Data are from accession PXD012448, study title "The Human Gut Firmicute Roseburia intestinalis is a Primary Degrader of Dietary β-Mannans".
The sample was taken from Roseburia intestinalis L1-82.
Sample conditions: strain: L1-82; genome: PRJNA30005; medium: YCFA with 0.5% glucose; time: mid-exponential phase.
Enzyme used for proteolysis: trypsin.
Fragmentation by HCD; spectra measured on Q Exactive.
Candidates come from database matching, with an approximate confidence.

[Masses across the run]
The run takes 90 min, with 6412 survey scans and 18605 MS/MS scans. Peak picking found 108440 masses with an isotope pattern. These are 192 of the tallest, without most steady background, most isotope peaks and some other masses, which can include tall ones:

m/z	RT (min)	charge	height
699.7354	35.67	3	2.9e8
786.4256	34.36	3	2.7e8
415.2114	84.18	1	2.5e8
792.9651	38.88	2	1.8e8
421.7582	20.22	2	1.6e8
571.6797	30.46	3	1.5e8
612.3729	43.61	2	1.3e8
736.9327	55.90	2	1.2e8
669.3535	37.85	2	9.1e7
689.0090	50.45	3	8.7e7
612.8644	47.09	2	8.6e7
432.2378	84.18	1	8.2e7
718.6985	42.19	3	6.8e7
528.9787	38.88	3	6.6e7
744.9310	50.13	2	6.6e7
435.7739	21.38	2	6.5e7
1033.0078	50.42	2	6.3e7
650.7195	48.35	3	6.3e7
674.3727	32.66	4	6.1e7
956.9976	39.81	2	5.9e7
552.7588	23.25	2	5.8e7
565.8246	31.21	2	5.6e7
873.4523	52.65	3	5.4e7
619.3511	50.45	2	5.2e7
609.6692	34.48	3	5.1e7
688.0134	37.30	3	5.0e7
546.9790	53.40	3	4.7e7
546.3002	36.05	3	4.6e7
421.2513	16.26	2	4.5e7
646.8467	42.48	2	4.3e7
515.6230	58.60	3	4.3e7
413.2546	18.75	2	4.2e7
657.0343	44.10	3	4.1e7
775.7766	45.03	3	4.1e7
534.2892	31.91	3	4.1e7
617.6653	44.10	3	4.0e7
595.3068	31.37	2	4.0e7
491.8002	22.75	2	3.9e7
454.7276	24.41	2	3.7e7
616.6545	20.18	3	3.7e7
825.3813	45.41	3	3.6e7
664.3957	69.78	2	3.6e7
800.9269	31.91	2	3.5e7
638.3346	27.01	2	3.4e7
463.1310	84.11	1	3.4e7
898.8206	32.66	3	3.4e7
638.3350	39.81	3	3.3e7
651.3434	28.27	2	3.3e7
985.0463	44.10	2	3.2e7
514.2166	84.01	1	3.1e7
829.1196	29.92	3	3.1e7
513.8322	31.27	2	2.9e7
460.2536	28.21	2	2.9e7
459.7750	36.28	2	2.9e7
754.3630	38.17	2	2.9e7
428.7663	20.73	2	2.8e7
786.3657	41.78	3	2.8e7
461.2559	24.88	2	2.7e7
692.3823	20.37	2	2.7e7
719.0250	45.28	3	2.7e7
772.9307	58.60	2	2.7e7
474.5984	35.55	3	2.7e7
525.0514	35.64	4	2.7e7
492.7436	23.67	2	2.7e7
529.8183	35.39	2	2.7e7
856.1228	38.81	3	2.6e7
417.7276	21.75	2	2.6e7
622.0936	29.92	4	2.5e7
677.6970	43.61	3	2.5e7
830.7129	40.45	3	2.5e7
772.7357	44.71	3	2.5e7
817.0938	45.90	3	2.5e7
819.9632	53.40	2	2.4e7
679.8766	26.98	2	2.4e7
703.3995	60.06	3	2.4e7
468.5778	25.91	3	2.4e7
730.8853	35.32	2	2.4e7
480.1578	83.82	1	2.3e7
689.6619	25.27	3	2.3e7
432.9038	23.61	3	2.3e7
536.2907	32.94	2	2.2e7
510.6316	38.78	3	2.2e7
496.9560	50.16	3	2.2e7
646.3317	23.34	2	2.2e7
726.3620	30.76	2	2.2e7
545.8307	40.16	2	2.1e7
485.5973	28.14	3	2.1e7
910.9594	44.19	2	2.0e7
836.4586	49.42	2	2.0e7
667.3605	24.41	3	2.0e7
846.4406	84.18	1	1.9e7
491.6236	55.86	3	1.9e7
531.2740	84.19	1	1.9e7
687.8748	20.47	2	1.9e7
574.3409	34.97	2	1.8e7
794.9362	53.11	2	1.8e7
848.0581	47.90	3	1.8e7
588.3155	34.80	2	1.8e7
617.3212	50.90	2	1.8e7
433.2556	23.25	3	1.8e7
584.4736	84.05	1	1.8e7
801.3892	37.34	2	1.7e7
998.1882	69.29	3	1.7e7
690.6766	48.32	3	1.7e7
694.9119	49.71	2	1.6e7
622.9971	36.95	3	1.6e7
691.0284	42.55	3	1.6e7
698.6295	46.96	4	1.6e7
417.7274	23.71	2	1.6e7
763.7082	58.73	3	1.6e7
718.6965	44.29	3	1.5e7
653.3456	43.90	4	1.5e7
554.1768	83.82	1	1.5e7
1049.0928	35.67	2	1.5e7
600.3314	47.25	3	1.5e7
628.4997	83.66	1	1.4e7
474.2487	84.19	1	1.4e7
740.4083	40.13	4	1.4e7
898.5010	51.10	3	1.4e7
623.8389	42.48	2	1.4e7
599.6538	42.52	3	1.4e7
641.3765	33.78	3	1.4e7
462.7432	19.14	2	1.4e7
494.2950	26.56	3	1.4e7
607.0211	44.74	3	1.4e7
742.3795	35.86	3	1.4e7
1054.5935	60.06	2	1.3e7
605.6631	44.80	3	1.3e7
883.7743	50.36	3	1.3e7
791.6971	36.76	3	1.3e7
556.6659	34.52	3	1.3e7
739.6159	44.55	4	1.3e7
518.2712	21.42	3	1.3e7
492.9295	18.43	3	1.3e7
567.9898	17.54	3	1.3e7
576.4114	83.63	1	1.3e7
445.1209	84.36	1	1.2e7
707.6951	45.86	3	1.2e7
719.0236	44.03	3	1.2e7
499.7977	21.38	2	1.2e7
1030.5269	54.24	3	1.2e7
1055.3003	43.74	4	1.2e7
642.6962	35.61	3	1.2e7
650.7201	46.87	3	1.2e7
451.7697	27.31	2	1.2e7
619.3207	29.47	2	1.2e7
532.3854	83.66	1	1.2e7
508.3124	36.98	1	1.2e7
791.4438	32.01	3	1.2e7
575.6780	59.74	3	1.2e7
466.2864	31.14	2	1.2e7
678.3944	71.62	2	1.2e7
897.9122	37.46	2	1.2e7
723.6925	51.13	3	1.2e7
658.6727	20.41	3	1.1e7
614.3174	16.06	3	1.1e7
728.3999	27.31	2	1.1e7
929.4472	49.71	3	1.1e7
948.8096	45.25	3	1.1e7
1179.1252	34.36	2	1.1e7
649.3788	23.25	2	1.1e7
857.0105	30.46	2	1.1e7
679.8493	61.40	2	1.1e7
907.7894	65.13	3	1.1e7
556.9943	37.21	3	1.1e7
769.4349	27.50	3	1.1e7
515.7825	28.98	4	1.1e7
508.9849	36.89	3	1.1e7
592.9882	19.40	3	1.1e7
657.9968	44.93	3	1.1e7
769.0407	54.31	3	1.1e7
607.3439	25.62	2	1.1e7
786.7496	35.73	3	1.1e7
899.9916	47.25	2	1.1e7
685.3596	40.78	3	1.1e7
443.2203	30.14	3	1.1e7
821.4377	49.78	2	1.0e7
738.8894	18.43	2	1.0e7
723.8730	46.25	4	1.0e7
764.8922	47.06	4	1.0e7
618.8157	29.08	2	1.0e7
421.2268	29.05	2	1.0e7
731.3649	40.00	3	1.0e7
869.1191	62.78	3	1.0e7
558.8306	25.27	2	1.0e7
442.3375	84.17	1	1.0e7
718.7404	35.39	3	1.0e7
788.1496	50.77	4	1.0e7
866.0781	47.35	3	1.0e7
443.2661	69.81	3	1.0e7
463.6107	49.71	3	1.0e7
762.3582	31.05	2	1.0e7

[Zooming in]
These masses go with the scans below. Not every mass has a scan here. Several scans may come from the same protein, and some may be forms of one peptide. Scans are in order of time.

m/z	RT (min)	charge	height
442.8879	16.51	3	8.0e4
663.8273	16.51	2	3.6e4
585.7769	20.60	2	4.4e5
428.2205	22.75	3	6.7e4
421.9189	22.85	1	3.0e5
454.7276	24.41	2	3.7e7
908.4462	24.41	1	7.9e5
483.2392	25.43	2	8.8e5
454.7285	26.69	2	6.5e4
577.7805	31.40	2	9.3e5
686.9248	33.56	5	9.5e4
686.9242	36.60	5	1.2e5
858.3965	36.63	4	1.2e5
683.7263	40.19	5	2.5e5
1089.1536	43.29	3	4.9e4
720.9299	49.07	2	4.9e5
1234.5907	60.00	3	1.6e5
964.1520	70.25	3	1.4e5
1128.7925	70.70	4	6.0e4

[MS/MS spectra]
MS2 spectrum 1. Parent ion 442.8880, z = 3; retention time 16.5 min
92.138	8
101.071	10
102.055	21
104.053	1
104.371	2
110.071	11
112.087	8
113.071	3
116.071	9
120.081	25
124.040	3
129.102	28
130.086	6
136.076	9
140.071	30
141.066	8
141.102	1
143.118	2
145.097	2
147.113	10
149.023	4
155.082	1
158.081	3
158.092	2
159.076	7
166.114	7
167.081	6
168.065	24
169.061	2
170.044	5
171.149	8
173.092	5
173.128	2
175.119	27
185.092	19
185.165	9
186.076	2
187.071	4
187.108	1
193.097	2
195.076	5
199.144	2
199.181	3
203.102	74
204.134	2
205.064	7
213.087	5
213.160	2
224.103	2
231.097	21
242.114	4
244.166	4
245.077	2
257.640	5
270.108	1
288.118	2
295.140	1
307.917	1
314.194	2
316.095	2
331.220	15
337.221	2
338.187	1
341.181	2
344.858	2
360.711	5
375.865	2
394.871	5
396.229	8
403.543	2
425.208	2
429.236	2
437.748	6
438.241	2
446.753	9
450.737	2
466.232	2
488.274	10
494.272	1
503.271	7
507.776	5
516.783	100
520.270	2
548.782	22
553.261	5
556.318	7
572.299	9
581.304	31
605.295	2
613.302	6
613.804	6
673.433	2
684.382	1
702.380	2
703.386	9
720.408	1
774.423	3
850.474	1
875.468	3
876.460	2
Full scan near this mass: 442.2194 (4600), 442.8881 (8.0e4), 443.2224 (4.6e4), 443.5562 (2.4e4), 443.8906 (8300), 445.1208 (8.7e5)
Peaks accounted for:
516.783	y9-CH4SO²⁺
203.102	a2
581.304	y10-CH4SO²⁺
175.119	y1
120.081	immonium F
548.782	y9²⁺
231.097	b2
102.055	immonium E
331.220	y2
488.274	y8-CH4SO²⁺
703.386	y5-NH3
446.753	y7²⁺
112.087	immonium R-NH3
396.229	y6²⁺
166.114	y2²⁺
556.318	y4-NH3
613.804	y10²⁺+i
613.302	y10²⁺
437.748	y7-H2O²⁺
213.087	b2-H2O
360.711	y5²⁺
774.423	y6-NH3
875.468	y7-NH3
520.270	y8²⁺
438.241	y7-NH3²⁺
288.118	b3
314.194	y2-NH3
158.092	y1-NH3
270.108	b3-H2O
720.408	y5
104.053	immonium M
Candidates:
  TEGM(+15.99)TAFLERR (99%)

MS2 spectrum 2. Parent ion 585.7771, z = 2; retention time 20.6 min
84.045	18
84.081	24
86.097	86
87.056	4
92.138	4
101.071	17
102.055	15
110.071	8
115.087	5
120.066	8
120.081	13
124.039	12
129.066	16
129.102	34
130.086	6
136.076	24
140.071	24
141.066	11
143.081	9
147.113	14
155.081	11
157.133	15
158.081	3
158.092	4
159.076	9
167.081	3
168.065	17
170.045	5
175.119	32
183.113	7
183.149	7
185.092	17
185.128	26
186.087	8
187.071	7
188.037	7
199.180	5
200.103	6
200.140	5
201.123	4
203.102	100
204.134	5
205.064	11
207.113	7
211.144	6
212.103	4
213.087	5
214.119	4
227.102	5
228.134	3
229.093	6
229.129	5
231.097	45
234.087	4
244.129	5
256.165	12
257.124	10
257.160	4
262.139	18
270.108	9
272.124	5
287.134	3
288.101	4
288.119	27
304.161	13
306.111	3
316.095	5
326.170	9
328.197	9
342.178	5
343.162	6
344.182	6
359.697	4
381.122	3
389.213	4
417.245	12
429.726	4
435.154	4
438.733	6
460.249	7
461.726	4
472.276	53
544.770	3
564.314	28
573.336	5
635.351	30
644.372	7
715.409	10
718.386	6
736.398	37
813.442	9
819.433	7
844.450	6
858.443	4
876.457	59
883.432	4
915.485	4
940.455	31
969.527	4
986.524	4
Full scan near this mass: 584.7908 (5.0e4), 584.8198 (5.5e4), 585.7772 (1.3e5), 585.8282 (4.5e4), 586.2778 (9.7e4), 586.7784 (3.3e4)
Relative to scan 1, the neutral mass is about 156.10 Da lighter. Shared peaks include that scan's b2, b3 and y1. Moved by the same mass: that scan's y5 to 564.314 (y4 here).
Peaks accounted for:
203.102	a2
86.097	immonium L/I
876.457	y8-CH4SO
231.097	b2
736.398	y6
175.119	y1
940.455	y8
635.351	y5
564.314	y4
288.119	b3
84.045	immonium E-H2O
102.055	immonium E
120.081	immonium F
304.161	y2
417.245	y3
270.108	b3-H2O
819.433	y7-CH4SO
718.386	y6-H2O
213.087	b2-H2O
883.432	y7
359.697	y6-H2O²⁺
288.101	internal-GM(+15.99)T-H2O
158.092	y1-NH3
461.726	y8-H2O²⁺
435.154	b4
306.111	internal-GM(+15.99)T
287.134	y2-NH3
Candidates:
  TEGM(+15.99)TAFLER (99%)

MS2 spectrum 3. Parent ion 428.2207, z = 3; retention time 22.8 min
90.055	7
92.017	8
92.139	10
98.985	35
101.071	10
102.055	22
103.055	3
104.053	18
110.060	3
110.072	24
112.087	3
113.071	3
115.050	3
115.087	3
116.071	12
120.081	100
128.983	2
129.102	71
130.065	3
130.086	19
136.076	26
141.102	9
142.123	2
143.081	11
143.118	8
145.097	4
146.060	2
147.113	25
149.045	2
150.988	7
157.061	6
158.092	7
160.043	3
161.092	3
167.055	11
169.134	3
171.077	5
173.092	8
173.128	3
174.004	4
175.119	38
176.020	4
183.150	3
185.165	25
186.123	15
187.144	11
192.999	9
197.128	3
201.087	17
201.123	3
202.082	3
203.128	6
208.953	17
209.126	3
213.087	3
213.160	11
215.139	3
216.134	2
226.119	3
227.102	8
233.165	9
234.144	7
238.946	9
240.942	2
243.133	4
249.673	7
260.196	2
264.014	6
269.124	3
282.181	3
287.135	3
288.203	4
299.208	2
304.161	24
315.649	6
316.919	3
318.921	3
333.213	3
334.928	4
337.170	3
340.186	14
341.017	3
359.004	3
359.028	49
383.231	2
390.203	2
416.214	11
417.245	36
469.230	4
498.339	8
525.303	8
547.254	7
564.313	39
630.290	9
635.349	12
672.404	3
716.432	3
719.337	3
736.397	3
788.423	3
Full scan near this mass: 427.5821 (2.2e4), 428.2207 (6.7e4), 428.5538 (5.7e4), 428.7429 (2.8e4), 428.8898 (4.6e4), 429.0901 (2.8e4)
Against scan 2, this peptide measures about 112.10 Da heavier. The peaks in common include that scan's y1, y2, y3, y4, y5 and y6. Shifted by that mass: that scan's b4 to 547.254 (b5 here).
Peaks accounted for:
120.081	immonium F
564.313	y4
175.119	y1
417.245	y3
304.161	y2
102.055	immonium E
104.053	immonium M
635.349	y5
416.214	b4
630.290	b6-H2O
158.092	y1-NH3
547.254	b5
315.649	b6-H2O²⁺
736.397	y6
209.126	y3²⁺
112.087	immonium R-NH3
719.337	b7
287.135	y2-NH3
390.203	internal-FLE
Candidates:
  KTEGMTAFLER (99%)

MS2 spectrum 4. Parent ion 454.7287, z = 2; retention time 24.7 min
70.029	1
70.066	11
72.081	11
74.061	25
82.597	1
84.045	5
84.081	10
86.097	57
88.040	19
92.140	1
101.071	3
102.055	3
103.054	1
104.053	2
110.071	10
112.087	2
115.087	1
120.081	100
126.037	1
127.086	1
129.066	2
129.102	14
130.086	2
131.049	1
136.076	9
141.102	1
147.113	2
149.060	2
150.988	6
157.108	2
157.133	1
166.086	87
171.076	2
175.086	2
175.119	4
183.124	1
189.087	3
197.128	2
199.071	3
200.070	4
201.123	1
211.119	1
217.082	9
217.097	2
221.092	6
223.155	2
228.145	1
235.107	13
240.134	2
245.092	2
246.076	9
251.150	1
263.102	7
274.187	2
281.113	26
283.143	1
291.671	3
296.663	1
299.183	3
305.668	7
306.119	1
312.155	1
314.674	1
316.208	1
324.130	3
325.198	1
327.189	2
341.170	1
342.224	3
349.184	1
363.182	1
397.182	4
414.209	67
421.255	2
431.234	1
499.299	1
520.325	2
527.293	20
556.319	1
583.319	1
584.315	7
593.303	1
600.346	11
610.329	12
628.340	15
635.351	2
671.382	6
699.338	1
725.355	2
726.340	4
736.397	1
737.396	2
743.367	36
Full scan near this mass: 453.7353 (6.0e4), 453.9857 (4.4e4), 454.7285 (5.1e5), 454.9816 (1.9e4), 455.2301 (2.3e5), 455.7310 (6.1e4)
Peaks accounted for:
120.081	immonium F
166.086	y1
414.209	b4
86.097	immonium L/I
743.367	b7
281.113	y2
74.061	immonium T
527.293	b5
88.040	immonium D
628.340	b6
610.329	b6-H2O
600.346	a6
217.082	internal-TD
305.668	b6-H2O²⁺
263.102	y2-H2O
397.182	b4-NH3
726.340	b7-NH3
189.087	internal-TD-CO
299.183	b3
199.071	internal-TD-H2O
725.355	b7-H2O
112.087	immonium R-NH3
363.182	b7-H2O²⁺
499.299	a5
211.119	b2-NH3
228.145	b2
314.674	b6²⁺
Candidates:
  RAADLTDF (99%)

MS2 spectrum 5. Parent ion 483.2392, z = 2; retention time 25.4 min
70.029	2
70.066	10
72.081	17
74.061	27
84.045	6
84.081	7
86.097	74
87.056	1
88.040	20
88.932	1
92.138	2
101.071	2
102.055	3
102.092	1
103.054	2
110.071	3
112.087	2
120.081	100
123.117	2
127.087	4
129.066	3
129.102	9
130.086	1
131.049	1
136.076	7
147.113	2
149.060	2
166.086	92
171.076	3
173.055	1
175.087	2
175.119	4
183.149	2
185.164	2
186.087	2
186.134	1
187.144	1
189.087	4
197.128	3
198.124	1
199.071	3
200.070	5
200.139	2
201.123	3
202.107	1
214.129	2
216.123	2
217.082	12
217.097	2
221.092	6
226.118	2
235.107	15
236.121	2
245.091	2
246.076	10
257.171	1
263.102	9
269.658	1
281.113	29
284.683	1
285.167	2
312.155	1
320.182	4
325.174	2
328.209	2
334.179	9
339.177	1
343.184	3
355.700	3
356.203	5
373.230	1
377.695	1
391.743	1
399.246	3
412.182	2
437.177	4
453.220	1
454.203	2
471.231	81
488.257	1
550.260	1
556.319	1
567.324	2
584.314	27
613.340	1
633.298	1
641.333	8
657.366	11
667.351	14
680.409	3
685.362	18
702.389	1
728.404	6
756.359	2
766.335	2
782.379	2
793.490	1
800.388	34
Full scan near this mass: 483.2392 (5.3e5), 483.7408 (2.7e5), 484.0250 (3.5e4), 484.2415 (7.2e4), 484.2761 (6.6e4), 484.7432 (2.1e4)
Against scan 4, this peptide measures about 57.02 Da heavier. Shared peaks include scan 4's y1 and y2. Moved by the same mass: that scan's b2 to 285.167, b3 to 356.203, b4 to 471.231, b5 to 584.314, b6 to 685.362.
Peaks accounted for:
120.081	immonium F
166.086	y1
471.231	b4
86.097	immonium L/I
800.388	b7
281.113	y2
584.314	b5
74.061	immonium T
88.040	immonium D
685.362	b6
667.351	b6-H2O
217.082	internal-TD
657.366	a6
263.102	y2-H2O
334.179	b6-H2O²⁺
356.203	b3
189.087	internal-TD-CO
343.184	b6²⁺
199.071	internal-TD-H2O
782.379	b7-H2O
112.087	immonium R-NH3
454.203	b4-NH3
214.129	b1
236.121	b4²⁺
328.209	a3
285.167	b2
186.134	a1
556.319	a5
339.177	b3-NH3
453.220	b4-H2O
257.171	a2
Candidates:
  (+57.02)-RAADLTDF (85%)

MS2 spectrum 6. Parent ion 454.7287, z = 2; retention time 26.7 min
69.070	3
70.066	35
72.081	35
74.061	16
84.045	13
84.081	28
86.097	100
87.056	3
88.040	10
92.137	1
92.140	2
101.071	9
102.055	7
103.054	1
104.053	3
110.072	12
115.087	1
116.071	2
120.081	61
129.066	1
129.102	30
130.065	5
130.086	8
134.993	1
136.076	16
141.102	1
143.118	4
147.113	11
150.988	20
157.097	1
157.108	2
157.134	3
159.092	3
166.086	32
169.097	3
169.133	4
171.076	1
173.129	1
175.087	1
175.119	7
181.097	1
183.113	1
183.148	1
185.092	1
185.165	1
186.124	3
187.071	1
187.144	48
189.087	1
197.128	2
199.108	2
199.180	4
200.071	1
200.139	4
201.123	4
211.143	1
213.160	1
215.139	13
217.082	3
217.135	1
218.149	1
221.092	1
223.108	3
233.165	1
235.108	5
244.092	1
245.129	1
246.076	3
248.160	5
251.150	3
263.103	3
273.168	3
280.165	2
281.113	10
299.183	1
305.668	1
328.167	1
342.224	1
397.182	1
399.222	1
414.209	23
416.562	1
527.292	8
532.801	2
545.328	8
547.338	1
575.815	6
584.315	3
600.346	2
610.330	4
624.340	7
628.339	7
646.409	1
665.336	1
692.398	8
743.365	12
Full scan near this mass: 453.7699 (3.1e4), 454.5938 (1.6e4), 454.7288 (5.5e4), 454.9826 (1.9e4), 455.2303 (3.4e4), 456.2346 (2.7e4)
The same precursor as scan 4, but 2 min later. Recurring here: scan 4's b3, b4, b5, b6, b7, y1 and y2.
Peaks accounted for:
86.097	immonium L/I
120.081	immonium F
166.086	y1
414.209	b4
74.061	immonium T
743.365	b7
88.040	immonium D
281.113	y2
527.292	b5
628.339	b6
610.330	b6-H2O
263.103	y2-H2O
600.346	a6
397.182	b4-NH3
305.668	b6-H2O²⁺
299.183	b3
Candidates:
  RAADLTDF (99%)

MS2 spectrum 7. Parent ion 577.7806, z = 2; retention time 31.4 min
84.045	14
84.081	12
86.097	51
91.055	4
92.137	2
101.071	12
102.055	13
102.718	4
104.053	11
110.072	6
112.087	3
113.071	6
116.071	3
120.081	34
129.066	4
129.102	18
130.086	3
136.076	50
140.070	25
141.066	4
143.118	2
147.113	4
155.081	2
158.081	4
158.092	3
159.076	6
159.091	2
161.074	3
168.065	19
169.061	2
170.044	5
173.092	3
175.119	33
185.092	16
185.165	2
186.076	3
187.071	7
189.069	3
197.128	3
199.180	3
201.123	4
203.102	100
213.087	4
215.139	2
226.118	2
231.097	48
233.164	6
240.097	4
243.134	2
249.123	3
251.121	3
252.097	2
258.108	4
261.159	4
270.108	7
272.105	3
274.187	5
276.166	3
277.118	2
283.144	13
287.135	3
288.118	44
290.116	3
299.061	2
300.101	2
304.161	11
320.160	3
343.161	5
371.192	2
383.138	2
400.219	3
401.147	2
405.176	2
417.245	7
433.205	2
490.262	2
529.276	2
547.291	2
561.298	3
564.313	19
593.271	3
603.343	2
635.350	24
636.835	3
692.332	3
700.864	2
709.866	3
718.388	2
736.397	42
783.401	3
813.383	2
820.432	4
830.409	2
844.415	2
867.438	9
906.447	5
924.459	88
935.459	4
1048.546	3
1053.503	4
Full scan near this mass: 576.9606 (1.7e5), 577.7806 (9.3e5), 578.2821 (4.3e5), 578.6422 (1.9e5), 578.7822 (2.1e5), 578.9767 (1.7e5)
Compared with scan 2, the neutral mass is about 15.99 Da lighter. Recurring here: that scan's b2, b3, y1, y2, y3, y4, y5 and y6. Shifted by that mass: scan 2's y7 to 867.438, y8 to 924.459.
Peaks accounted for:
203.102	a2
924.459	y8
86.097	immonium L/I
231.097	b2
288.118	b3
736.397	y6
120.081	immonium F
175.119	y1
635.350	y5
564.313	y4
84.045	immonium E-H2O
102.055	immonium E
104.053	immonium M
304.161	y2
867.438	y7
187.071	internal-EG
417.245	y3
270.108	b3-H2O
159.076	internal-EG-CO
233.164	internal-FL-CO
906.447	y8-H2O
1053.503	y9
213.087	b2-H2O
261.159	internal-FL
290.116	internal-GMT
173.092	internal-TA
158.092	y1-NH3
287.135	y2-NH3
272.105	internal-GMT-H2O
320.160	internal-TAF
400.219	y3-NH3
112.087	immonium R-NH3
161.074	internal-GM-CO
189.069	internal-GM
243.134	internal-LE
547.291	y4-NH3
718.388	y6-H2O
169.061	internal-EG-H2O
215.139	internal-LE-CO
155.081	internal-TA-H2O
401.147	b4-H2O
Candidates:
  TEGMTAFLER (99%)
Further peaks fit a co-eluting peptide: YFEQLIDKMKEER, 3+, precursor 576.96. Ions: y3 433.205, y4 561.298, y6 820.432, y7 935.459, y8 1048.546

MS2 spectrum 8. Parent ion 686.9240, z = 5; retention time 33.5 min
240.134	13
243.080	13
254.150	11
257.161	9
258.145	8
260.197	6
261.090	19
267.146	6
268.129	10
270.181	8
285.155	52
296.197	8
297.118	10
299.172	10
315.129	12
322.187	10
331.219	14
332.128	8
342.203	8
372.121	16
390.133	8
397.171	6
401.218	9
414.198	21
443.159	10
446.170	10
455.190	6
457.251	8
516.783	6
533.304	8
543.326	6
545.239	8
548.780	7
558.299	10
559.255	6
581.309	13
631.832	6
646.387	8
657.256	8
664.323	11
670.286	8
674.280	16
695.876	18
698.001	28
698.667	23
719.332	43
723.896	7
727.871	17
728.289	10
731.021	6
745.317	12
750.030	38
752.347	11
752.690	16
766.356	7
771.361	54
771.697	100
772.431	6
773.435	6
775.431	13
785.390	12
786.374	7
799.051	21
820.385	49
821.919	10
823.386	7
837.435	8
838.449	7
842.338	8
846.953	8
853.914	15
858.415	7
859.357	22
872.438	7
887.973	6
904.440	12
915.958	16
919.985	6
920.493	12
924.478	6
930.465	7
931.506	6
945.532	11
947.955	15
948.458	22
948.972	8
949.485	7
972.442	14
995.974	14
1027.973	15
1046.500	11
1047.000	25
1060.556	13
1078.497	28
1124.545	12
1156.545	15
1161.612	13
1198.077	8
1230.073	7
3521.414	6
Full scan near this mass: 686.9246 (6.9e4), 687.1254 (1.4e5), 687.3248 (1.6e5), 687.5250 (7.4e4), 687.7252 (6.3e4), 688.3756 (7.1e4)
Peaks accounted for:
771.697	y20³⁺+i
771.361	y20³⁺
285.155	b3
820.385	y21³⁺
719.332	y18³⁺
1078.497	y18²⁺
1047.000	y18-CH4SO²⁺+i
948.458	y16²⁺+i
859.357	b8
414.198	b4
695.876	y12-CH4SO²⁺
727.871	y12²⁺
372.121	internal-EME-H2O
674.280	b6
915.958	y16-CH4SO²⁺
947.955	y16²⁺
853.914	y14²⁺
1027.973	y17²⁺
1156.545	y20²⁺
972.442	b9
995.974	y17-CH4SO²⁺
331.219	y2
240.134	internal-GVT-H2O
315.129	internal-EAN
1124.545	y20-CH4SO²⁺
785.390	y13²⁺
745.317	b7
904.440	y15²⁺
1046.500	y18-CH4SO²⁺
299.172	internal-ANL
268.129	b3-NH3
821.919	y14-CH4SO²⁺
297.118	internal-EAN-H2O
728.289	b7-NH3
446.170	internal-MEAN
257.161	a3
258.145	internal-GVT
1198.077	y21-CH4SO²⁺
545.239	b5
332.128	internal-MEA
842.338	b8-NH3
390.133	internal-EME
657.256	b6-NH3
872.438	y15-CH4SO²⁺
1230.073	y21²⁺
548.780	y9²⁺
516.783	y9-CH4SO²⁺
267.146	b3-H2O
773.435	y6-H2O
397.171	b4-NH3
Candidates:
  NAVEMEANLFGVTC(+57.02)STHDKTEGM(+15.99)TAFLERR (99%)

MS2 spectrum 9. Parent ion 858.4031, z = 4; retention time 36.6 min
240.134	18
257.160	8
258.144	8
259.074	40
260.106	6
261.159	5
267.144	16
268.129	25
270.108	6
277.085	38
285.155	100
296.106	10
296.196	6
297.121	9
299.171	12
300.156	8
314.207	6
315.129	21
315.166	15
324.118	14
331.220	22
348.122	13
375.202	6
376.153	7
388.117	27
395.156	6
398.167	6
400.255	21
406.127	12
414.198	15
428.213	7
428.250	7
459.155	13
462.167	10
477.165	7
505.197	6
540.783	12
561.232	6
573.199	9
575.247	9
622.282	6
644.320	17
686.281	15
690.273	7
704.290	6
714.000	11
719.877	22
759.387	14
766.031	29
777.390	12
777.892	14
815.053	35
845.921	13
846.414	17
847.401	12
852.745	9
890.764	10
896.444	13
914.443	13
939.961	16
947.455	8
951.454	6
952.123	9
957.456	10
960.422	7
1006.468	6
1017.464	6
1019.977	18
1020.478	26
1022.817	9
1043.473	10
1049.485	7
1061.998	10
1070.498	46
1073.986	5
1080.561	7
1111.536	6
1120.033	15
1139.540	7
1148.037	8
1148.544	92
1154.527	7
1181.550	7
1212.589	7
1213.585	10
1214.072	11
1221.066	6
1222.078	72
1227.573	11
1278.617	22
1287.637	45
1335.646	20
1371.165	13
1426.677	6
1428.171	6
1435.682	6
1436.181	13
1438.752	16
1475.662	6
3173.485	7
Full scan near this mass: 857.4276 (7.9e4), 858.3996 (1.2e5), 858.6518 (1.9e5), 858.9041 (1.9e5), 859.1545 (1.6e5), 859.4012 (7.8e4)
The same neutral mass as scan 8, at another charge, but 3 min later. A modification may sit on another residue here, which would move the fragments between the two sites. Recurring here: that scan's b3, b4 and y2.
Peaks accounted for:
285.155	b3
1148.544	y20²⁺
1222.078	y21²⁺
1070.498	y18²⁺
259.074	internal-EM(+15.99)-H2O
277.085	internal-EM(+15.99)
815.053	y21³⁺
766.031	y20³⁺
388.117	internal-EM(+15.99)E-H2O
1020.478	y17²⁺+i
268.129	b3-NH3
1278.617	y22²⁺
719.877	y12²⁺
331.220	y2
315.129	internal-EAN
1335.646	y23²⁺
1019.977	y17²⁺
240.134	internal-GVT-H2O
939.961	y16²⁺
267.144	b3-H2O
1438.752	y12
1120.033	y19²⁺
414.198	b4
777.892	y13²⁺+i
1371.165	y24²⁺
1436.181	y25²⁺+i
348.122	internal-M(+15.99)EA
896.444	y15²⁺
914.443	y24³⁺
845.921	y14²⁺
777.390	y13²⁺
299.171	internal-ANL
540.783	y9²⁺
406.127	internal-EM(+15.99)E
714.000	y18³⁺
890.764	y23³⁺
957.456	y25³⁺
462.167	internal-M(+15.99)EAN
297.121	internal-EAN-H2O
852.745	y22³⁺
257.160	a3
300.156	internal-AVE
258.144	internal-GVT
477.165	internal-EM(+15.99)EA
376.153	internal-VEM(+15.99)
428.213	internal-EANL
1049.485	y27³⁺
1139.540	y20-H2O²⁺
1080.561	y9
690.273	b6
1006.468	y26³⁺
561.232	b5
1435.682	y25²⁺
1426.677	y25-H2O²⁺
505.197	internal-VEM(+15.99)E
375.202	internal-NLF
261.159	internal-LF
Candidates:
  NAVEM(+15.99)EANLFGVTC(+57.02)STHDKTEGMTAFLERR (99%)

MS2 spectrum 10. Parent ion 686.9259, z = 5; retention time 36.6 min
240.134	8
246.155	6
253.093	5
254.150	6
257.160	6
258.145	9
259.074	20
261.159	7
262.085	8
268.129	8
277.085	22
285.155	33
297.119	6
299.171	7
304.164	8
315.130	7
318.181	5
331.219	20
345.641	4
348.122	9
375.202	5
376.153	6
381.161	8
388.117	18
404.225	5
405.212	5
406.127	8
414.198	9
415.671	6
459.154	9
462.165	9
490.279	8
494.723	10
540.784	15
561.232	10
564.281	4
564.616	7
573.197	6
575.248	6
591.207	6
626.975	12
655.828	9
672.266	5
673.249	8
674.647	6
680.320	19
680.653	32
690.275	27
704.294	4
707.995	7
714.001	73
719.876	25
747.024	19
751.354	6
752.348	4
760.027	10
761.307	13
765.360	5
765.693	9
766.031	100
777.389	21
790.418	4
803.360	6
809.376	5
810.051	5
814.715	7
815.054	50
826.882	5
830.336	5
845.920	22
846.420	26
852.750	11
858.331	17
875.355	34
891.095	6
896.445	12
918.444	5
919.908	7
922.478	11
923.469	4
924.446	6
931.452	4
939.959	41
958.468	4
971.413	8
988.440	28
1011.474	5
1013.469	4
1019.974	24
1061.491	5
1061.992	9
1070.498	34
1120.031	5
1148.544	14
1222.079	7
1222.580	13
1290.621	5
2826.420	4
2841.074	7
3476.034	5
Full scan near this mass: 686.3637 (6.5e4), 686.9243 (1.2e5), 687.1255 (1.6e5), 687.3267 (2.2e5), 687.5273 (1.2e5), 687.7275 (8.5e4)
Same precursor as scan 8, but 3 min later. A modification may sit on another residue here, which would move the fragments between the two sites. The peaks in common include scan 8's b3, b4 and y2.
Peaks accounted for:
766.031	y20³⁺
714.001	y18³⁺
815.054	y21³⁺
939.959	y16²⁺
875.355	b8
1070.498	y18²⁺
285.155	b3
680.653	y17³⁺+i
988.440	b9
690.275	b6
846.420	y14²⁺+i
719.876	y12²⁺
1019.974	y17²⁺
845.920	y14²⁺
277.085	internal-EM(+15.99)
777.389	y13²⁺
331.219	y2
259.074	internal-EM(+15.99)-H2O
747.024	y19³⁺
680.320	y17³⁺
388.117	internal-EM(+15.99)E-H2O
858.331	b8-NH3
540.784	y9²⁺
1148.544	y20²⁺
761.307	b7
1222.580	y21²⁺+i
626.975	y16³⁺
896.445	y15²⁺
852.750	y22³⁺
561.232	b5
1061.992	y18-NH3²⁺
258.145	internal-GVT
462.165	internal-M(+15.99)EAN
348.122	internal-M(+15.99)EA
414.198	b4
655.828	y11²⁺
268.129	b3-NH3
262.085	internal-TC(+57.02)
406.127	internal-EM(+15.99)E
673.249	b6-NH3
304.164	internal-FGV
971.413	b9-NH3
240.134	internal-GVT-H2O
1222.079	y21²⁺
261.159	internal-LF
299.171	internal-ANL
315.130	internal-EAN
564.616	y14³⁺+i
803.360	b22³⁺
297.119	internal-EAN-H2O
257.160	a3
924.446	b9-CH4SO
376.153	internal-VEM(+15.99)
1120.031	y19²⁺
405.212	internal-FGVT
318.181	internal-LFG
253.093	internal-HD
375.202	internal-NLF
1061.491	y18-H2O²⁺
672.266	b6-H2O
564.281	y14³⁺
931.452	y16-NH3²⁺
Candidates:
  NAVEM(+15.99)EANLFGVTC(+57.02)STHDKTEGMTAFLERR (99%)

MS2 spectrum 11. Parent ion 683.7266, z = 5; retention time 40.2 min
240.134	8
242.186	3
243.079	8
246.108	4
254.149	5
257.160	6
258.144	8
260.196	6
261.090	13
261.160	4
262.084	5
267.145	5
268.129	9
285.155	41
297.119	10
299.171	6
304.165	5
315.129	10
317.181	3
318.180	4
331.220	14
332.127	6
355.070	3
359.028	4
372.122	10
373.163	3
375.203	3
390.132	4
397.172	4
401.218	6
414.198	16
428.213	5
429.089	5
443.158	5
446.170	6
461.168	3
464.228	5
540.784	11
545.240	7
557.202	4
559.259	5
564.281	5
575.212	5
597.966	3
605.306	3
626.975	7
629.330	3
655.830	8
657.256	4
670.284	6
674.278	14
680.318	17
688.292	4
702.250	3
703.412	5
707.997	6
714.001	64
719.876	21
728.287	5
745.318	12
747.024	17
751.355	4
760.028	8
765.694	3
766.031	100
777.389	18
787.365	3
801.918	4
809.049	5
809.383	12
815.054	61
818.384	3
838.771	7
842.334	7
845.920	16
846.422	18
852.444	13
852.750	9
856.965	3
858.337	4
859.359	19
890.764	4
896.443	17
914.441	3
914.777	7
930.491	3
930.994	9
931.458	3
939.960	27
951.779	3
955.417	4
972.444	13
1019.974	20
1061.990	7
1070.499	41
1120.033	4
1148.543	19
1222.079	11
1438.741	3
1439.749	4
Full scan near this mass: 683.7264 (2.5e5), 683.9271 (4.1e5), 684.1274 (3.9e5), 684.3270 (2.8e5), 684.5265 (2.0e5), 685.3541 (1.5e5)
Relative to scan 9, the neutral mass is about 15.99 Da lighter. Shared peaks include scan 9's y19²⁺, y20²⁺, y20³⁺, y21²⁺, y21³⁺, y22³⁺, y23³⁺ and y24³⁺. Shifted by that mass: scan 9's b5 to 545.240, b6 to 674.278.
Peaks accounted for:
766.031	y20³⁺
714.001	y18³⁺
815.054	y21³⁺
285.155	b3
1070.499	y18²⁺
939.960	y16²⁺
719.876	y12²⁺
1019.974	y17²⁺
1148.543	y20²⁺
859.359	b8
846.422	y14²⁺+i
777.389	y13²⁺
680.318	y17³⁺
747.024	y19³⁺
896.443	y15²⁺
414.198	b4
845.920	y14²⁺
331.220	y2
674.278	b6
261.090	internal-EM
972.444	b9
745.318	b7
1222.079	y21²⁺
540.784	y9²⁺
297.119	internal-EAN-H2O
372.122	internal-EME-H2O
315.129	internal-EAN
852.750	y22³⁺
268.129	b3-NH3
243.079	internal-EM-H2O
258.144	internal-GVT
240.134	internal-GVT-H2O
655.830	y11²⁺
545.240	b5
842.334	b8-NH3
626.975	y16³⁺
1061.990	y18-NH3²⁺
914.777	y24³⁺+i
257.160	a3
332.127	internal-MEA
299.171	internal-ANL
446.170	internal-MEAN
728.287	b7-NH3
267.145	b3-H2O
304.165	internal-FGV
262.084	internal-TC(+57.02)
428.213	internal-EANL
564.281	y14³⁺
390.132	internal-EME
657.256	b6-NH3
955.417	b9-NH3
261.160	internal-LF
890.764	y23³⁺
318.180	internal-LFG
1120.033	y19²⁺
397.172	b4-NH3
1439.749	y12+i
597.966	y15³⁺
461.168	internal-EMEA
914.441	y24³⁺
605.306	y10²⁺
1438.741	y12
375.203	internal-NLF
Candidates:
  NAVEMEANLFGVTC(+57.02)STHDKTEGMTAFLERR (99%)

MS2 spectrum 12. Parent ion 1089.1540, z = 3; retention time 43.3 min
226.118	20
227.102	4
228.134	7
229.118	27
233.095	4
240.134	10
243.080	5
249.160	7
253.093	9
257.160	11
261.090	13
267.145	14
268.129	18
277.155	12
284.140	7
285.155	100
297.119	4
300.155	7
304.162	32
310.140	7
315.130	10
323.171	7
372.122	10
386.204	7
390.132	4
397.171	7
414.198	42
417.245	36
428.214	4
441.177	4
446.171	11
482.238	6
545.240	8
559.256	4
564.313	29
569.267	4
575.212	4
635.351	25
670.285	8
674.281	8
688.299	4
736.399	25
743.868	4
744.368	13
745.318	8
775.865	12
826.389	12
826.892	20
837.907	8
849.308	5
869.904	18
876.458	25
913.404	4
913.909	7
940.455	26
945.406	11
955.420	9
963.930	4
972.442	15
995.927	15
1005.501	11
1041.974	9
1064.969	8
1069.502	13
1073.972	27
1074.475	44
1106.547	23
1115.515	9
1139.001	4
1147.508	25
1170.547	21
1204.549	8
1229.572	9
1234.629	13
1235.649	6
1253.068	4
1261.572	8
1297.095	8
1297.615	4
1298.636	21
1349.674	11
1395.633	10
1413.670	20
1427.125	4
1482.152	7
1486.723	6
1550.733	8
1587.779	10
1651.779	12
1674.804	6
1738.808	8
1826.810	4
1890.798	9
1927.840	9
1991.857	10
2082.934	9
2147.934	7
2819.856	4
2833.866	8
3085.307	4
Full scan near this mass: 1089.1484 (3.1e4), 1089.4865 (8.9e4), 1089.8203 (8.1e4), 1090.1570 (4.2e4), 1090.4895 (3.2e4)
Compared with scan 8, the neutral mass is about 165.14 Da lighter. Recurring here: scan 8's b3, b4, b5, b6, b7 and b9. Shifted by that mass, divided by the ion's charge: scan 8's y17²⁺ to 945.406 (y16²⁺ here), y18²⁺ to 995.927 (y17²⁺ here), y20²⁺ to 1073.972 (y19²⁺ here), y21²⁺ to 1147.508 (y20²⁺ here).
Peaks accounted for:
285.155	b3
1074.475	y19²⁺+i
414.198	b4
417.245	y3
304.162	y2
564.313	y4
229.118	internal-VE
1073.972	y19²⁺
940.455	y8
736.399	y6
1147.508	y20²⁺
876.458	y8-CH4SO
635.351	y5
1106.547	y10-CH4SO
1298.636	y11
1170.547	y10
826.892	y14²⁺+i
1413.670	y12
869.904	y15²⁺
268.129	b3-NH3
995.927	y17²⁺
972.442	b9
267.145	b3-H2O
261.090	internal-EM
1069.502	y9
1651.779	y14
775.865	y13²⁺
826.389	y14²⁺
1349.674	y12-CH4SO
1005.501	y9-CH4SO
446.171	internal-MEAN
945.406	y16²⁺
257.160	a3
315.130	internal-EAN
372.122	internal-EME-H2O
1587.779	y14-CH4SO
1041.974	y19-CH4SO²⁺
1115.515	y20-CH4SO²⁺
253.093	internal-HD
2082.934	y19-CH4SO
955.420	b9-NH3
674.281	b6
837.907	y15-CH4SO²⁺
1064.969	y19-H2O²⁺
1738.808	y15
1550.733	y13
745.318	b7
545.240	b5
228.134	internal-NL
300.155	internal-AVE
397.171	b4-NH3
386.204	a4
913.909	y16-CH4SO²⁺+i
1482.152	y26-H2O²⁺
482.238	internal-THDK
1486.723	y13-CH4SO
1674.804	y15-CH4SO
243.080	internal-EM-H2O
428.214	internal-EANL
743.868	y13-CH4SO²⁺
1139.001	y20-NH3²⁺
390.132	internal-EME
297.119	internal-EAN-H2O
913.404	y16-CH4SO²⁺
233.095	internal-EM-CO
963.930	y17-CH4SO²⁺
Candidates:
  NAVEMEANLFGVTC(+47.98)STHDKTEGM(+15.99)TAFLER (90%)

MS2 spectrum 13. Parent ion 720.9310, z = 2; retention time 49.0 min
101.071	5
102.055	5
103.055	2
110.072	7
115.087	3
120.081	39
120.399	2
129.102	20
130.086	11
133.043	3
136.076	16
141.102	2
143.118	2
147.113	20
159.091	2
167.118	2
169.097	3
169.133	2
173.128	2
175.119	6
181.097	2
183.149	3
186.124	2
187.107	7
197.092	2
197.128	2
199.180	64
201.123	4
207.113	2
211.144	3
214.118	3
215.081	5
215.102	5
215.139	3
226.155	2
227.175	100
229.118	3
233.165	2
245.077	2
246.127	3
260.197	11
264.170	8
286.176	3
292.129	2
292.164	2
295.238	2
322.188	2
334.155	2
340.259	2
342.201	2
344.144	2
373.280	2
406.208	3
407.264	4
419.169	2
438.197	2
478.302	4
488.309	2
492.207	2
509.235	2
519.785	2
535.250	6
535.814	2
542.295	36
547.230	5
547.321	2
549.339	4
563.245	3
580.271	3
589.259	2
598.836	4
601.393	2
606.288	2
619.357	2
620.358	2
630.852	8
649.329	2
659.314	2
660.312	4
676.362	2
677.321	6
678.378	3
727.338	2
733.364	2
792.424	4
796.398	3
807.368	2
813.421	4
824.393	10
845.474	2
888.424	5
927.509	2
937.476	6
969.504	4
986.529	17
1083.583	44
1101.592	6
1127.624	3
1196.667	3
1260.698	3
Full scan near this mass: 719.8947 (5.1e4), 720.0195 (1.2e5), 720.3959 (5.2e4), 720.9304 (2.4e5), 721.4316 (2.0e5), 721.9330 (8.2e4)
Peaks accounted for: none made
Candidates: no peptide assigned

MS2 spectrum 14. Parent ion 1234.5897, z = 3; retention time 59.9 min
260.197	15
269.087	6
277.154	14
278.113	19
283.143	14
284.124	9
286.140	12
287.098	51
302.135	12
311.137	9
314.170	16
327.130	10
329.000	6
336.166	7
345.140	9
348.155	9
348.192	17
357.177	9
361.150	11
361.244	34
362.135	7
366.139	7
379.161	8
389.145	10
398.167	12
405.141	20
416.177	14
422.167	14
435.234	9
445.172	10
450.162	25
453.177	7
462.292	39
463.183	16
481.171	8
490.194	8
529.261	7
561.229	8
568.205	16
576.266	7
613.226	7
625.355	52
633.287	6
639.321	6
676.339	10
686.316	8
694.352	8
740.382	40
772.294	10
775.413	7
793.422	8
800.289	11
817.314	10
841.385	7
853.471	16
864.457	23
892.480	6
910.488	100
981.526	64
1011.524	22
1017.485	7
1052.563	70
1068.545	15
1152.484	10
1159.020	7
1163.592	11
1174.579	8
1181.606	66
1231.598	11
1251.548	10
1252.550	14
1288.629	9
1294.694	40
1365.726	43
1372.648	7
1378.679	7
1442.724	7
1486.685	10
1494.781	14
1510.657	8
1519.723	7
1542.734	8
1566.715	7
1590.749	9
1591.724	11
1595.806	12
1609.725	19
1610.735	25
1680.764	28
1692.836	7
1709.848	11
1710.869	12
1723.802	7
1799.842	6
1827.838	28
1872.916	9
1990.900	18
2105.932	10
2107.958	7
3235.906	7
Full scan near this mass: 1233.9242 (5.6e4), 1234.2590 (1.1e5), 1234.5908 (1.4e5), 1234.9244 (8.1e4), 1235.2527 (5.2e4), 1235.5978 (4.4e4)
Peaks accounted for:
910.488	y8
1052.563	y10
1181.606	y11
981.526	y9
625.355	y5
287.098	b3
1365.726	y13
740.382	y6
1294.694	y12
462.292	y4
361.244	y3
1680.764	b16
1827.838	b17
450.162	b4
1610.735	b30-H2O²⁺
1609.725	b15
278.113	internal-NY
1990.900	b18
853.471	y7
314.170	internal-EAL
260.197	y2
1494.781	y14
422.167	a4
416.177	internal-NTEA
283.143	internal-FY-CO
1252.550	b11+i
1595.806	y15
302.135	internal-TEA
286.140	internal-GID
1591.724	b15-H2O
800.289	b7-NH3
1163.592	y11-H2O
361.150	internal-YNT-H2O
1709.848	y16
1251.548	b11
1152.484	b10
327.130	internal-NTE-H2O
817.314	b7
357.177	internal-AGID
284.124	internal-TEA-H2O
435.234	internal-PTHV
345.140	internal-NTE
311.137	internal-FY
1872.916	y17
1510.657	b14
379.161	internal-YNT
1692.836	y16-NH3
336.166	internal-PTH
613.226	b5
1159.020	b21-H2O²⁺
1799.842	a17
269.087	b3-H2O
892.480	y8-H2O
Candidates:
  DGNYYGFPTHVGTTVAFYNTEALEAAGIDYTTIK picked at isotope +2 (55%)
  DGNYYGFPTHVGTTVAFYN(+0.98)TEALEAAGIDYTTIK picked at isotope +1 (45%)

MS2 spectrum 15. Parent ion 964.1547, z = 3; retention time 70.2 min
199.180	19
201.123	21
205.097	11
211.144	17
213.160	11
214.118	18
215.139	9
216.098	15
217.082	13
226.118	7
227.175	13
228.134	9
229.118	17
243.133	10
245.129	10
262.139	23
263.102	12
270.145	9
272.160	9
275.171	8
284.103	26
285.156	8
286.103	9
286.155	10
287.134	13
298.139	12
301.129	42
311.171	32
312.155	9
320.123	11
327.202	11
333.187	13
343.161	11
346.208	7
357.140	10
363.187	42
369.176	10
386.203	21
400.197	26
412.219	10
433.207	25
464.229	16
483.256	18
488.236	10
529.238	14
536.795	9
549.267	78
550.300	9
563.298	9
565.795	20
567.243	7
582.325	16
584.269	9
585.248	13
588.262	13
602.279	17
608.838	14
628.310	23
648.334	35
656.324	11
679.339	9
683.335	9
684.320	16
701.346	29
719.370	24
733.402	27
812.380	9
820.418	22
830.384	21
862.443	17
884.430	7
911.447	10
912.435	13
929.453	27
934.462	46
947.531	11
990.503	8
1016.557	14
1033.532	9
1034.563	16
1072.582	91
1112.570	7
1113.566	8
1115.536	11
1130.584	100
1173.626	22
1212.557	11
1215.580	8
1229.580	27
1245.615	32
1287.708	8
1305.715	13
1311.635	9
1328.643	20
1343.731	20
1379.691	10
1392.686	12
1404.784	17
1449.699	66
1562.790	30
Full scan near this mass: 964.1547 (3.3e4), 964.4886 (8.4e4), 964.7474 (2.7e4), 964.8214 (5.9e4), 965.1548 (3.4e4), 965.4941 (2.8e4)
Peaks accounted for:
1130.584	y10
549.267	y4
1449.699	y13
934.462	y8
363.187	y3
301.129	internal-WN
648.334	y5
1245.615	y11
311.171	internal-PVN
1562.790	y14
701.346	b7
929.453	b9
1229.580	b11
400.197	internal-VWN
433.207	internal-LGFD
719.370	y6
262.139	y2
820.418	y7
830.384	b8
386.203	internal-TANV
201.123	b2
565.795	y10²⁺
1328.643	b12
214.118	internal-NV
483.256	internal-PVNTA
602.279	b6
229.118	internal-VE
684.320	b7-NH3
582.325	internal-PVNTAV
216.098	internal-NT
529.238	internal-EVWN
585.248	b6-NH3
217.082	internal-DT
912.435	b9-NH3
287.134	internal-TAN
1392.686	y12
263.102	internal-FD
298.139	b3-H2O
320.123	internal-GFD
1115.536	b10
213.160	internal-VL
205.097	internal-GF
343.161	internal-NVE
327.202	internal-NVL
1212.557	b11-NH3
911.447	b9-H2O
412.219	internal-PVNT
286.155	internal-VW
488.236	b5
312.155	internal-DPV
272.160	internal-TAV
683.335	b7-H2O
584.269	b6-H2O
812.380	b8-H2O
1033.532	y9
285.156	internal-ANV
1113.566	y10-NH3
1112.570	y10-H2O
Candidates:
  LSDTANVEVWNVLGFDPVNTAVWTDK (99%)

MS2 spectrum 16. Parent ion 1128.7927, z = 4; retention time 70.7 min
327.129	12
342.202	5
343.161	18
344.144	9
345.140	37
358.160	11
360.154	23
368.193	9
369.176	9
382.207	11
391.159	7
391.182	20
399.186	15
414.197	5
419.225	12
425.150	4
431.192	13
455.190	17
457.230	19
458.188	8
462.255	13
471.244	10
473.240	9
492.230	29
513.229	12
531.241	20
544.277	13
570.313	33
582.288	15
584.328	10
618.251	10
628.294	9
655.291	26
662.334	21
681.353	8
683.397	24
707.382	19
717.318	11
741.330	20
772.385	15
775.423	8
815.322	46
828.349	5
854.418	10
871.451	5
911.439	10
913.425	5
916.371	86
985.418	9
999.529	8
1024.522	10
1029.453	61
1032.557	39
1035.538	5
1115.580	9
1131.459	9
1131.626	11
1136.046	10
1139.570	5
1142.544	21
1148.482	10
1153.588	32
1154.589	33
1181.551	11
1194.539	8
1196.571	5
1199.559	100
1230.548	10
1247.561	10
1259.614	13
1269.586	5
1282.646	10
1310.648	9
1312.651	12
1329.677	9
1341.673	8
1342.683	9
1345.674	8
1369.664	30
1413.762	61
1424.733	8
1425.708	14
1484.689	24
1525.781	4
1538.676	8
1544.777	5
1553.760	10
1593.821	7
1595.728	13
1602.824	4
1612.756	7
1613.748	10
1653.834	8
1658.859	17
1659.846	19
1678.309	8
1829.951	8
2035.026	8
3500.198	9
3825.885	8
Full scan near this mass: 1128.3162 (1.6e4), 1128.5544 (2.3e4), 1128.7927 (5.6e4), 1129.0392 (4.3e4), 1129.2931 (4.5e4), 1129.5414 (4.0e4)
Peaks accounted for:
1199.559	y10
916.371	y7
1029.453	y8
815.322	y6
345.140	internal-TEN
1369.664	y12
492.230	y4
655.291	y5
1484.689	y13
360.154	internal-PFD
1142.544	y9
391.182	y3
531.241	b5
343.161	internal-DVQ
455.190	internal-PDNQ
399.186	b4-H2O
544.277	internal-PFDAL
431.192	internal-PFDA
1595.728	y14-NH3
513.229	b5-H2O
1312.651	y11
327.129	internal-NPD
1181.551	y10-H2O
717.318	internal-PDNQYV
1613.748	y14+i
618.251	internal-PDNQY
1148.482	b10
1247.561	b11
985.418	b9
1131.459	b10-NH3
628.294	b6
1194.539	b20²⁺
458.188	internal-DVQD
2035.026	y18-H2O
1538.676	b13
1612.756	y14
342.202	internal-LLD
414.197	internal-QDGI
425.150	internal-TC(+57.02)Y
Candidates:
  SVTENPDNQYVQYFNTKPFDALLDVQDGIGLLTC(+57.02)YTDEK picked at isotope +1 (90%)
  SVTENPDNQYVQYFN(+0.98)TKPFDALLDVQDGIGLLTC(+57.02)YTDEK (5%)

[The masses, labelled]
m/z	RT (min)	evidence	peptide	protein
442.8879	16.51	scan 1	TEGM(+15.99)TAFLERR	crt
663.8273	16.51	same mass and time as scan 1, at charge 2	TEGM(+15.99)TAFLERR	crt
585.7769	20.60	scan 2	TEGM(+15.99)TAFLER	crt
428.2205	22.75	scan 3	KTEGMTAFLER	crt
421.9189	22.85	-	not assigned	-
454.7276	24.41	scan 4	RAADLTDF	crt
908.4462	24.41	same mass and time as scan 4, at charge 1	RAADLTDF	crt
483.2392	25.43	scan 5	(+57.02)-RAADLTDF	crt
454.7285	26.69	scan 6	RAADLTDF	crt
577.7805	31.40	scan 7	TEGMTAFLER	crt
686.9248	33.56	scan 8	NAVEMEANLFGVTC(+57.02)STHDKTEGM(+15.99)TAFLERR	crt
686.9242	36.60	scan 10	NAVEM(+15.99)EANLFGVTC(+57.02)STHDKTEGMTAFLERR	crt
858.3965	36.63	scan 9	NAVEM(+15.99)EANLFGVTC(+57.02)STHDKTEGMTAFLERR	crt
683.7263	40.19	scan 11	NAVEMEANLFGVTC(+57.02)STHDKTEGMTAFLERR	crt
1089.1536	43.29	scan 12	NAVEMEANLFGVTC(+47.98)STHDKTEGM(+15.99)TAFLER	crt
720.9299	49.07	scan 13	not assigned	-
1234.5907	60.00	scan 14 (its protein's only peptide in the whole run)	DGNYYGFPTHVGTTVAFYNTEALEAAGIDYTTIK picked at isotope +2 (uncertain)	araN (rests on one peptide)
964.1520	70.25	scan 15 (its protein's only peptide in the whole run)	LSDTANVEVWNVLGFDPVNTAVWTDK	araN (rests on one peptide)
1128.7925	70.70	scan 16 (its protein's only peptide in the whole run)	SVTENPDNQYVQYFNTKPFDALLDVQDGIGLLTC(+57.02)YTDEK picked at isotope +1	araN (rests on one peptide)

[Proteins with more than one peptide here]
- Scans 1, 2, 3, 4, 5, 6, 7, 8, 9, 10, 11 and 12: 6 peptides of short-chain-enoyl-CoA hydratase (crt, C7G753). These scans cover residues 231-267 of its 267 residues.
- Scans 14, 15 and 16: 3 peptides of Arabinose-binding protein (araN, C7G8R2). These scans cover residues 165-198 and 361-425 of its 465 residues.